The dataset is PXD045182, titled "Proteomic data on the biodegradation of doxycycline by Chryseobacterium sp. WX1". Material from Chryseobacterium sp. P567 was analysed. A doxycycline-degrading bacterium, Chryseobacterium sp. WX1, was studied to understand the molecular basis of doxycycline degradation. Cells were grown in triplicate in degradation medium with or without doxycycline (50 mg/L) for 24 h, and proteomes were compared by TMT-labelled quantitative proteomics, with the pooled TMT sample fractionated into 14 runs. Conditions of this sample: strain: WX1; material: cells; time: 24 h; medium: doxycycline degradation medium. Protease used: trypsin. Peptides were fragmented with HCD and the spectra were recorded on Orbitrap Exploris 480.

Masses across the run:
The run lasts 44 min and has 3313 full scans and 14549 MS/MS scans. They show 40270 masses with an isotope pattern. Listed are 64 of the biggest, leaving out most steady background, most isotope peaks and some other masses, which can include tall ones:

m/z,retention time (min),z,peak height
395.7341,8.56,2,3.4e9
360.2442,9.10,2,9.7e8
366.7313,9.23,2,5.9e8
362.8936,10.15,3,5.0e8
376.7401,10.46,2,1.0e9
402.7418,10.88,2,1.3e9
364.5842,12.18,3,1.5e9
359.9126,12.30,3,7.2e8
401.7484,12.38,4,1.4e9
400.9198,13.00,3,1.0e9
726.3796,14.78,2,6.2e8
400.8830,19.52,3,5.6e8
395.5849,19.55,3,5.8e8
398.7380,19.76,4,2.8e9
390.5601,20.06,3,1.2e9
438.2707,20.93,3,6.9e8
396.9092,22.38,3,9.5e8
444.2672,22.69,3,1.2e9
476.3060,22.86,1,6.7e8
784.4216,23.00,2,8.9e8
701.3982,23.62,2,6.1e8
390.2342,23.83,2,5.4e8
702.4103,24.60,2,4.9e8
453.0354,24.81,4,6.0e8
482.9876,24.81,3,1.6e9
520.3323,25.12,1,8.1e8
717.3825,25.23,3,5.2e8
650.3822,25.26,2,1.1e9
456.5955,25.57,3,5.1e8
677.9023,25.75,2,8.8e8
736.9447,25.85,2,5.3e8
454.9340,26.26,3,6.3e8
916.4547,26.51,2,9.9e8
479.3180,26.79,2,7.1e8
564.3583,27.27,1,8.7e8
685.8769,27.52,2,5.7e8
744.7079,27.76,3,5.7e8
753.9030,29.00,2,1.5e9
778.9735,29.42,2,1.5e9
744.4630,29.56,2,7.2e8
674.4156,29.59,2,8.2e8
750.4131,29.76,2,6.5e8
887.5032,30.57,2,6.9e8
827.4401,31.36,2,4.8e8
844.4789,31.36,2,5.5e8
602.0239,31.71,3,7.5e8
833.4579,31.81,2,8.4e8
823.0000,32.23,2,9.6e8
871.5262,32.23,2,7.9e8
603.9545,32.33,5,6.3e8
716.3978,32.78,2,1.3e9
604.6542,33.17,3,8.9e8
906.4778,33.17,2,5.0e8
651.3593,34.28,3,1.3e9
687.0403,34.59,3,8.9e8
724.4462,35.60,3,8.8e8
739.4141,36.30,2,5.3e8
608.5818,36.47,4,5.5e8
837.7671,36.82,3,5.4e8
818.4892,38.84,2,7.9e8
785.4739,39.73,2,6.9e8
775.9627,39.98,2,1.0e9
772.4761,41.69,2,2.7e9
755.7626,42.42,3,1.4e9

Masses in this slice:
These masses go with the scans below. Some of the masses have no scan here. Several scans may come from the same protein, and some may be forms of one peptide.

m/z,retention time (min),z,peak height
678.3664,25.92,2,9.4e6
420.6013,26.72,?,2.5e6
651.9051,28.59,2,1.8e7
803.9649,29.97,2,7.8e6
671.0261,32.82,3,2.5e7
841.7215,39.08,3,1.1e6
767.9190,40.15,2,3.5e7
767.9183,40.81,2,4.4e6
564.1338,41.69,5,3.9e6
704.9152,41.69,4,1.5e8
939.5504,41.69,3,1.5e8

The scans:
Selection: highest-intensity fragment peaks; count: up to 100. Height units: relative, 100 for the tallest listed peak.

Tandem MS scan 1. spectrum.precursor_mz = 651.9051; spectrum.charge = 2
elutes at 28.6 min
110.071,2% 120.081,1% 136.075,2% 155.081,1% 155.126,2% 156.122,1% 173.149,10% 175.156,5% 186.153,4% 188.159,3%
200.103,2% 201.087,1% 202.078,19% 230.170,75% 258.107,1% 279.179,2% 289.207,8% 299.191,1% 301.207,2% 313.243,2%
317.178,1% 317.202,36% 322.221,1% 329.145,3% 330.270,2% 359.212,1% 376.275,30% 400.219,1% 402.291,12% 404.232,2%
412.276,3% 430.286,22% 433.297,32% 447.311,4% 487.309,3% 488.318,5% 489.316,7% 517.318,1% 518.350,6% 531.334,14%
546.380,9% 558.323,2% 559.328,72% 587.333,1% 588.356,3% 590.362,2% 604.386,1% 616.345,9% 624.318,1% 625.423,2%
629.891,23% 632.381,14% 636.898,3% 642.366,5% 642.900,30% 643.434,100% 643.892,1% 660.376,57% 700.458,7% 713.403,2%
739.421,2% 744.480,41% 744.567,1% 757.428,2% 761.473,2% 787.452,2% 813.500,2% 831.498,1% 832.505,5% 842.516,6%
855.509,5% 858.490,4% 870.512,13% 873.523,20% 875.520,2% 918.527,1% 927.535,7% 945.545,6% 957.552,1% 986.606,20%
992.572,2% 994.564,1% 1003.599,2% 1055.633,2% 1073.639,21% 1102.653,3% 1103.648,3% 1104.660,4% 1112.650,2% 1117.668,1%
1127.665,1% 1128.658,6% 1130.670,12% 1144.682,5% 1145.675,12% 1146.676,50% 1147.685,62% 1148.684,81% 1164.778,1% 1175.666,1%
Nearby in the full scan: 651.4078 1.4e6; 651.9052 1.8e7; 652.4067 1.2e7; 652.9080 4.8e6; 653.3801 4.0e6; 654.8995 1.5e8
Ion assignments: 376.275: y1 +K(tmt); 433.297: y2 +G; 546.380: y3 +L; 643.434: y4 +P; 322.221: y4(2+); 744.480: y5 +T; 873.523: y6 +E; 986.606: y7 +L; 317.202: b1 +(tmt)-S; 430.286: b2 +L; 559.328: b3 +E; 660.376: b4 +T; 757.428: b5 +P; 870.512: b6 +L; 927.535: b7 +G; 625.423: y4-H2O; 855.509: y6-H2O; 412.276: b2-H2O; 642.366: b4-H2O; 739.421: b5-H2O; 289.207: a1; 402.291: a2; 531.334: a3; 632.381: a4; 842.516: a6; 642.900: prec-H2O(2+); 230.170: intact tag
Proposed sequence: (tmt)-SLETPLGK(tmt) - 0.99
From: DUF779 domain-containing protein (EU348_04175, A0A411DJ48, Chryseobacterium indologenes)

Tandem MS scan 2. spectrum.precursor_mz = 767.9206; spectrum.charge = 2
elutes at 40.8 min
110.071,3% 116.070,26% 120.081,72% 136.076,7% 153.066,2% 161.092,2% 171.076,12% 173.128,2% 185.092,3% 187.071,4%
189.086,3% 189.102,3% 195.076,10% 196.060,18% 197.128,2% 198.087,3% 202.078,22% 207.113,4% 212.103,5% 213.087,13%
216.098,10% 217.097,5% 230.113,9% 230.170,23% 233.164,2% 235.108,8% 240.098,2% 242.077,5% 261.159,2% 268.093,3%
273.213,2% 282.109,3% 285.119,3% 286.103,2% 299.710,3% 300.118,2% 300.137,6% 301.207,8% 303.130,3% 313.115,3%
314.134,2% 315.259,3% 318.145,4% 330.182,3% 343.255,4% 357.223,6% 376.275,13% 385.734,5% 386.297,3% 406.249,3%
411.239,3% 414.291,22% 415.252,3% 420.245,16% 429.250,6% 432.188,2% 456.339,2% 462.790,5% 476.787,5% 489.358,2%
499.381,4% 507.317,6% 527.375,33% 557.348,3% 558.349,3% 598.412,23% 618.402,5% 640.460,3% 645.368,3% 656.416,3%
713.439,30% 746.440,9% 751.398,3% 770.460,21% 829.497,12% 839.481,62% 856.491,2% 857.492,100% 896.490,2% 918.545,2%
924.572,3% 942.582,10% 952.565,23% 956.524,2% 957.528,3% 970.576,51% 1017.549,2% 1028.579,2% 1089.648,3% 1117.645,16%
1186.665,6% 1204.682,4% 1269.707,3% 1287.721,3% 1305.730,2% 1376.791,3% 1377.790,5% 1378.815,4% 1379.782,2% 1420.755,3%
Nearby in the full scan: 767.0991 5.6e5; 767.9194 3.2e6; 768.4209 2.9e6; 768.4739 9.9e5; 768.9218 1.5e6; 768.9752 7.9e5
Ion assignments: 116.070: y1 +P; 230.113: y2 +N; 301.207: b1 +(tmt)-A; 414.291: b2 +L; 527.375: b3 +I; 598.412: b4 +A; 713.439: b5 +N(deam); 770.460: b6 +G; 857.492: b7 +S; 970.576: b8 +I; 1117.645: b9 +F; 1204.682: b10 +S; 1305.730: b11 +T; 212.103: y2-H2O; 213.087: y2-NH3; 314.134: y3-NH3; 839.481: b7-H2O; 952.565: b8-H2O; 1186.665: b10-H2O; 1287.721: b11-H2O; 273.213: a1; 386.297: a2; 499.381: a3; 829.497: a7; 942.582: a8; 1089.648: a9; 161.092: internal ST-CO; 171.076: internal ST-H2O; 187.071: internal AN(deam); 189.086: internal ST; 198.087: internal TN-H2O; 207.113: internal FS-CO; 216.098: internal TN; 217.097: internal FS-H2O; 233.164: internal IF-CO; 235.108: internal FS; 261.159: internal IF; 285.119: internal STN-H2O; 303.130: internal STN; 120.081: Imm-F; 230.170: intact tag
Proposed sequence: (tmt)-ALIAN(deam)GSIFSTNP - 0.99
From: 3-ketoacyl-ACP reductase (EU348_17085, A0A411DQZ3, Chryseobacterium indologenes)

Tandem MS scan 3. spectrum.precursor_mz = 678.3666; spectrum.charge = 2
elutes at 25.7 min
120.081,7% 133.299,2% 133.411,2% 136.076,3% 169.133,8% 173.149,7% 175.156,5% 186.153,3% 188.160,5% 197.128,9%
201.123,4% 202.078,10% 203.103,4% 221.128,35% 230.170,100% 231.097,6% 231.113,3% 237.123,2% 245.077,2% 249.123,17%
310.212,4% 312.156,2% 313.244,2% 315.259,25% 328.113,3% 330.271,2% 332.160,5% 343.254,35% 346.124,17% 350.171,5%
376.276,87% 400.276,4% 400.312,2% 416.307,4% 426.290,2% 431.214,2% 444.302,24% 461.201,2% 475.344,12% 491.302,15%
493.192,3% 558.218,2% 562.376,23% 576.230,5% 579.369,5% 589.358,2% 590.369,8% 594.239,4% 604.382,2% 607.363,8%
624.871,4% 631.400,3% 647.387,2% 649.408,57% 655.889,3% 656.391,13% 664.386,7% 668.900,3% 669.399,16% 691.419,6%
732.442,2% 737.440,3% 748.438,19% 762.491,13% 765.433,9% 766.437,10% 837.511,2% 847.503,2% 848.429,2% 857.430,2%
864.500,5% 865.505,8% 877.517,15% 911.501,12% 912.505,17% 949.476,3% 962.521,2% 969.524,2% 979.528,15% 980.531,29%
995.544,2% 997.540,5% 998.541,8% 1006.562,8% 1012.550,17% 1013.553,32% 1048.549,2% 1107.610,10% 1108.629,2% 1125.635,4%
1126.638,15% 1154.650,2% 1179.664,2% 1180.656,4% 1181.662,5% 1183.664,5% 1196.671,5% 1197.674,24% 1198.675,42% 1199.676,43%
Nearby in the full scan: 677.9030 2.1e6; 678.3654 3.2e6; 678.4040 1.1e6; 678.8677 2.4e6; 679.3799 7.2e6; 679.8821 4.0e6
Ion assignments: 376.276: y1 +K(tmt); 475.344: y2 +V; 562.376: y3 +S; 649.408: y4 +S; 762.491: y5 +I; 877.517: y6 +D; 1006.562: y7 +E; 1107.610: y8 +T; 249.123: b2 +TF; 350.171: b3 +T; 594.239: b5 +ED; 631.400: y4-H2O; 231.113: b2-H2O; 332.160: b3-H2O; 461.201: b4-H2O; 576.230: b5-H2O; 221.128: a2; 328.113: internal TED-H2O; 346.124: internal TED; 493.192: internal FTED; 120.081: Imm-F; 230.170: intact tag
Proposed sequence: TFTEDISSVK(tmt) - 0.99
From: Metallophosphoesterase (EU348_14125, A0A411DPF9, Chryseobacterium indologenes)

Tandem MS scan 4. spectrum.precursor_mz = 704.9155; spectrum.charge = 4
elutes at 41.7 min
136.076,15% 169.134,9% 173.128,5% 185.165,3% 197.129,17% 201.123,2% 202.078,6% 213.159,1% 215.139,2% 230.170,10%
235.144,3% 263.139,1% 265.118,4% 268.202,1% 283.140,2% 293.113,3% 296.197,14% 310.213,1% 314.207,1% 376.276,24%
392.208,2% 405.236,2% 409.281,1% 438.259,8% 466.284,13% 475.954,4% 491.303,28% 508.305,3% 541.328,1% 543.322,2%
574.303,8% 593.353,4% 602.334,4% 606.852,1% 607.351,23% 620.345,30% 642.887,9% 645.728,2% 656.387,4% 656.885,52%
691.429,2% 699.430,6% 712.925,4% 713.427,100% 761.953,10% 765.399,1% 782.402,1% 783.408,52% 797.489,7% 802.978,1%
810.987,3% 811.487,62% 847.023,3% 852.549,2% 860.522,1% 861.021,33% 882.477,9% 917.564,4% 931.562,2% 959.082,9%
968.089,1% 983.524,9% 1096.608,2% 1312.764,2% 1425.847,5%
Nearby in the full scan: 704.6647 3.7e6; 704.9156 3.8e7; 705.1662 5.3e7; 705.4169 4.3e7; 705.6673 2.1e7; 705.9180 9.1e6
Ion assignments: 376.276: y1 +K(tmt); 491.303: y2 +D; 620.345: y3 +E; 783.408: y4 +Y; 392.208: y4(2+); 882.477: y5 +V; 983.524: y6 +T; 1096.608: y7 +I; 574.303: b3 +(tmt)-TQD; 931.562: b4 +K(tmt); 466.284: b4(2+); 543.322: b6(2+) +PG; 607.351: b7(2+) +Q; 1312.764: b8 +V; 656.885: b8(2+); 1425.847: b9 +L; 713.427: b9(2+); 761.953: b10(2+) +P; 811.487: b11(2+) +V; 861.021: b12(2+) +V; 917.564: b13(2+) +I; 968.089: b14(2+) +T; 602.334: y3-H2O; 765.399: y4-H2O; 802.978: b11-NH3(2+); 959.082: b14-H2O(2+); 169.134: internal PV-CO; 173.128: internal TV-CO; 185.165: internal VL-CO; 197.129: internal PV; 201.123: internal TV; 213.159: internal VL; 215.139: internal IT; 235.144: internal VY-CO; 263.139: internal VY; 265.118: internal YE-CO; 283.140: internal PGQ; 293.113: internal YE; 296.197: internal PVV; 310.213: internal VLP; 314.207: internal VIT; 409.281: internal VLPV; 136.076: Imm-Y; 230.170: intact tag
Proposed sequence: (tmt)-TQDK(tmt)PGQVLPVVITVYEDK(tmt) - 0.99
From: Large ribosomal subunit protein uL11 (rplK, A0A411DI42, Chryseobacterium indologenes)

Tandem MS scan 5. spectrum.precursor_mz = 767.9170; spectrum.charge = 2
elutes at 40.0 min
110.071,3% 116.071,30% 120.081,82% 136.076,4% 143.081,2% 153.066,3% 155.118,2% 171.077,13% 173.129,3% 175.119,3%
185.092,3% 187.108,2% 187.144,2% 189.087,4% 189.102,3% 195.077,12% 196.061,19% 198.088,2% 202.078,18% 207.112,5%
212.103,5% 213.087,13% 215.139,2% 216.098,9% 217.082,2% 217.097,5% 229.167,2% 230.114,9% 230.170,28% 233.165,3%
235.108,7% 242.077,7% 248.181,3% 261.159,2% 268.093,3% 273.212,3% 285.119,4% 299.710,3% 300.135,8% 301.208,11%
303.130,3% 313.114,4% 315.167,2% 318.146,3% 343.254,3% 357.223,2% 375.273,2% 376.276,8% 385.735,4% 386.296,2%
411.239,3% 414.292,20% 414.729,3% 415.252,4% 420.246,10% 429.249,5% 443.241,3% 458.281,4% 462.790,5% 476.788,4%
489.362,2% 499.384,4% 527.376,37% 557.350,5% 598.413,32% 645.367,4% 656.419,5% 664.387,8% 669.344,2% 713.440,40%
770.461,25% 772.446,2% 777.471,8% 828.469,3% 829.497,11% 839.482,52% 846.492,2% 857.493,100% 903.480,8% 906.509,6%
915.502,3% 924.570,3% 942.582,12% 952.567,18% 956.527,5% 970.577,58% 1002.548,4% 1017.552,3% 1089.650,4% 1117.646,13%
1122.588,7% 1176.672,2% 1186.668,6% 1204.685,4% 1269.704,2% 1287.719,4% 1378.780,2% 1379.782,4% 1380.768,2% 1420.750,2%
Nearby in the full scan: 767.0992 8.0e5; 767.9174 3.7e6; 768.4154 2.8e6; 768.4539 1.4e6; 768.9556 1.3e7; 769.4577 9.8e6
The same precursor as scan 2. Recurring here: scan 2's b5, b6, b7, b8, b9, b10, y1 and y2.
Ion assignments: 116.071: y1 +P; 230.114: y2 +N; 301.208: b1 +(tmt)-A; 414.292: b2 +L; 527.376: b3 +I; 598.413: b4 +A; 713.440: b5 +N(deam); 770.461: b6 +G; 857.493: b7 +S; 970.577: b8 +I; 1117.646: b9 +F; 1204.685: b10 +S; 212.103: y2-H2O; 213.087: y2-NH3; 839.482: b7-H2O; 952.567: b8-H2O; 1186.668: b10-H2O; 1287.719: b11-H2O; 273.212: a1; 386.296: a2; 499.384: a3; 829.497: a7; 942.582: a8; 1089.650: a9; 171.077: internal ST-H2O; 189.087: internal ST; 198.088: internal TN-H2O; 207.112: internal FS-CO; 216.098: internal TN; 217.097: internal FS-H2O; 233.165: internal IF-CO; 235.108: internal FS; 261.159: internal IF; 285.119: internal STN-H2O; 303.130: internal STN; 120.081: Imm-F; 230.170: intact tag
Proposed sequence: (tmt)-ALIAN(deam)GSIFSTNP - 0.99
From: 3-ketoacyl-ACP reductase (EU348_17085, A0A411DQZ3, Chryseobacterium indologenes)

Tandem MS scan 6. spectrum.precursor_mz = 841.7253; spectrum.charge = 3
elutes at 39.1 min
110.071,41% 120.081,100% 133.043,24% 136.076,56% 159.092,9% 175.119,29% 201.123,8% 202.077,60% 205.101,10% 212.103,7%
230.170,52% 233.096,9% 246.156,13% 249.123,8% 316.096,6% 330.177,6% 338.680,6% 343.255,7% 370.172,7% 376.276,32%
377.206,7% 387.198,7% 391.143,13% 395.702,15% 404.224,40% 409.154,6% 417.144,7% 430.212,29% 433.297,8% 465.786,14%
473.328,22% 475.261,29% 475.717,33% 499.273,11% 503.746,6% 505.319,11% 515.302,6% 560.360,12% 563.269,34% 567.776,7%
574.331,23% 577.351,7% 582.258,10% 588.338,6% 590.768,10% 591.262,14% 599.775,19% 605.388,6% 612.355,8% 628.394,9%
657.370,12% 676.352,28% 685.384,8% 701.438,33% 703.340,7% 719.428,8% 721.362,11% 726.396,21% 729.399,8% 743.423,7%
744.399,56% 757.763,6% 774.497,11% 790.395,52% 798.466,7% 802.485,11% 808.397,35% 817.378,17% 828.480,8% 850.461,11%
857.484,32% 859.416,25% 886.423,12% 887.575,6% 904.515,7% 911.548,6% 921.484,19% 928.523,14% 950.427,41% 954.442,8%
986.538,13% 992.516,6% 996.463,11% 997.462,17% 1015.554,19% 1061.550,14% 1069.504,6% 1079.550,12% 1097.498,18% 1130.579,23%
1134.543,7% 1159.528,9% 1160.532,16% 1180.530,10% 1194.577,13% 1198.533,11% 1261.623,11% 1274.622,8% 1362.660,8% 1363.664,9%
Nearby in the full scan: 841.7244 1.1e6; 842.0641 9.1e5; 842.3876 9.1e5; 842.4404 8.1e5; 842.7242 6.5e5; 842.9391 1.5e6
Ion assignments: 175.119: y1 +R; 246.156: y2 +A; 404.224: y4 +GT; 475.261: y5 +A; 574.331: y6 +V; 721.362: y7 +M(ox); 808.397: y8 +S; 921.484: y9 +L; 992.516: y10 +A; 1079.550: y11 +S; 1194.577: y12 +D; 377.206: b1 +(tmt)-M(ox); 563.269: b3 +AD; 676.352: b4 +L; 790.395: b5 +N; 950.427: b6 +C(cam); 1097.498: b7 +F; 1198.533: b8 +T; 330.177: y3-NH3; 387.198: y4-NH3; 657.370: y7-CH4SO; 744.399: y8-CH4SO; 857.484: y9-CH4SO; 928.523: y10-CH4SO; 1015.554: y11-CH4SO; 1130.579: y12-CH4SO; 1261.623: y13-CH4SO; 1362.660: y14-CH4SO; 499.273: b3-CH4SO; 612.355: b4-CH4SO; 726.396: b5-CH4SO; 886.423: b6-CH4SO; 1134.543: b8-CH4SO; 1180.530: b8-H2O; 1069.504: a7; 391.143: internal C(cam)FT-H2O; 409.154: internal C(cam)FT; 120.081: Imm-F; 133.043: Imm-C(cam); 230.170: intact tag; 1363.664: y14-CH4SO isotope
Proposed sequence: (tmt)-M(ox)ADLNC(cam)FTMDSALSM(ox)VAGTAR - 0.99
From: Large ribosomal subunit protein uL11 (rplK, A0A411DI42, Chryseobacterium indologenes)

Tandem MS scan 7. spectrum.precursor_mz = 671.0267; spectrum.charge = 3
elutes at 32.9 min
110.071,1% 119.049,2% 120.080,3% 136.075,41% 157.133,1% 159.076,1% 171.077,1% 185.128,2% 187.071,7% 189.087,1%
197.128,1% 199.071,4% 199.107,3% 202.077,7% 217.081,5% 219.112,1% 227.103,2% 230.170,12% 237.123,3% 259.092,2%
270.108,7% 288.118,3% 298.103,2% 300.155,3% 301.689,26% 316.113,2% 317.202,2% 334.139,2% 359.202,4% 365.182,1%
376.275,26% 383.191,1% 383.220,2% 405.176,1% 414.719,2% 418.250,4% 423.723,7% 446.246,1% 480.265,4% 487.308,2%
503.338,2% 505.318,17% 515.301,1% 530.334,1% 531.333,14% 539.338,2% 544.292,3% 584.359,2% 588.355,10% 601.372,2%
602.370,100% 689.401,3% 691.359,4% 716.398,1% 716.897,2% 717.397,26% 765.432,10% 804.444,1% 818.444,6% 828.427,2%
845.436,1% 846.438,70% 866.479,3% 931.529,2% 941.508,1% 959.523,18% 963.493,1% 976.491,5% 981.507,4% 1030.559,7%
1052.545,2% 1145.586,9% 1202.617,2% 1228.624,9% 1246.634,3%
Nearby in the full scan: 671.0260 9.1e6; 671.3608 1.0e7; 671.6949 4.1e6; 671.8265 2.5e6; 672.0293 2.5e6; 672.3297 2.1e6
Ion assignments: nothing assigned
Proposed sequence: unidentified

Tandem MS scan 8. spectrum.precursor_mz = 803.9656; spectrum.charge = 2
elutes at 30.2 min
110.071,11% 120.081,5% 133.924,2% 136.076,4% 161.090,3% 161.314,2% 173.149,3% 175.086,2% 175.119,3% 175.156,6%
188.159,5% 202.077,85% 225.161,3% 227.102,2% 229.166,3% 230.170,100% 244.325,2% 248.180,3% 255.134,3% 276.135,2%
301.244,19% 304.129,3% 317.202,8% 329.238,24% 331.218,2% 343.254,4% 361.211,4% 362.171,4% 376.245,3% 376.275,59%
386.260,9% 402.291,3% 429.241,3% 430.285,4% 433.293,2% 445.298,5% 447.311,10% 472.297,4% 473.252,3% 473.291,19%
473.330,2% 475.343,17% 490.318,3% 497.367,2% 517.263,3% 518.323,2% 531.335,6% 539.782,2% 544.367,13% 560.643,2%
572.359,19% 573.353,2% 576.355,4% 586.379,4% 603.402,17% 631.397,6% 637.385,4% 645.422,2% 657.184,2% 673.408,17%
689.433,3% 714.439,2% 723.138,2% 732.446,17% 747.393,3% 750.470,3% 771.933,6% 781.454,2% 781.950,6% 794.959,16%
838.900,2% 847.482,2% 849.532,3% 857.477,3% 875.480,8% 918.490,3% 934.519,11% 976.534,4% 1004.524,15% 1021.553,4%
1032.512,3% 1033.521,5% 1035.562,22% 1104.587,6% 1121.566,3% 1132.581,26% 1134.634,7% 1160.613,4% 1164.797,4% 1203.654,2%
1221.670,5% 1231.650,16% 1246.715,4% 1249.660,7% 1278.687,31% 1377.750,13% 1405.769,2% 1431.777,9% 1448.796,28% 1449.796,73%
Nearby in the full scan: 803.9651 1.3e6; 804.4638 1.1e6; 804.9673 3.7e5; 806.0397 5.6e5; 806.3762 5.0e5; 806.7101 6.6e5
Ion assignments: 376.275: y1 +K(tmt); 475.343: y2 +V; 603.402: y3 +Q; 732.446: y4 +E; 934.519: y5 +W(ox); 1035.562: y6 +T; 1134.634: y7 +V; 1221.670: y8 +S; 1278.687: y9 +G; 329.238: b1 +(tmt)-V; 386.260: b2 +G; 473.291: b3 +S; 572.359: b4 +V; 673.408: b5 +T; 875.480: b6 +W(ox); 1004.524: b7 +E; 1132.581: b8 +Q; 1231.650: b9 +V; 586.379: y3-NH3; 714.439: y4-H2O; 1203.654: y8-H2O; 857.477: b6-H2O; 301.244: a1; 445.298: a3; 544.367: a4; 847.482: a6; 976.534: a7; 1104.587: a8; 794.959: prec-H2O(2+); 276.135: internal TW(ox)-CO; 304.129: internal TW(ox); 230.170: intact tag
Proposed sequence: (tmt)-VGSVTW(ox)EQVK(tmt) - 0.90
From: Large ribosomal subunit protein uL11 (rplK, A0A411DI42, Chryseobacterium indologenes)

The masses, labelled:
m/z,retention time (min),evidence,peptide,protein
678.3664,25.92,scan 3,TFTEDISSVK(tmt),Metallophosphoesterase (A0A411DPF9)
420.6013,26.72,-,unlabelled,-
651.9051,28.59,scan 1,(tmt)-SLETPLGK(tmt),DUF779 domain-containing protein (A0A411DJ48)
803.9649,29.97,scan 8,(tmt)-VGSVTW(ox)EQVK(tmt),rplK
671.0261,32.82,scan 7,unlabelled,-
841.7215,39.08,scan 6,(tmt)-M(ox)ADLNC(cam)FTMDSALSM(ox)VAGTAR,rplK
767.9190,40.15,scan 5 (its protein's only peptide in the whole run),(tmt)-ALIAN(deam)GSIFSTNP,3-ketoacyl-ACP reductase (A0A411DQZ3) (rests on one peptide)
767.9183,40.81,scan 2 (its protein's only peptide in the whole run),(tmt)-ALIAN(deam)GSIFSTNP,3-ketoacyl-ACP reductase (A0A411DQZ3) (rests on one peptide)
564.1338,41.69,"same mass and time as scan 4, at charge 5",(tmt)-TQDK(tmt)PGQVLPVVITVYEDK(tmt),rplK
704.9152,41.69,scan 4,(tmt)-TQDK(tmt)PGQVLPVVITVYEDK(tmt),rplK
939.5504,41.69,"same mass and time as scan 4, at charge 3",(tmt)-TQDK(tmt)PGQVLPVVITVYEDK(tmt),rplK

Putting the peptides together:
- Scans 4, 6 and 8: 3 peptides of Large ribosomal subunit protein uL11 (rplK, A0A411DI42, Chryseobacterium indologenes). These scans cover residues 46-64, 97-106 and 113-133 of its 147 residues.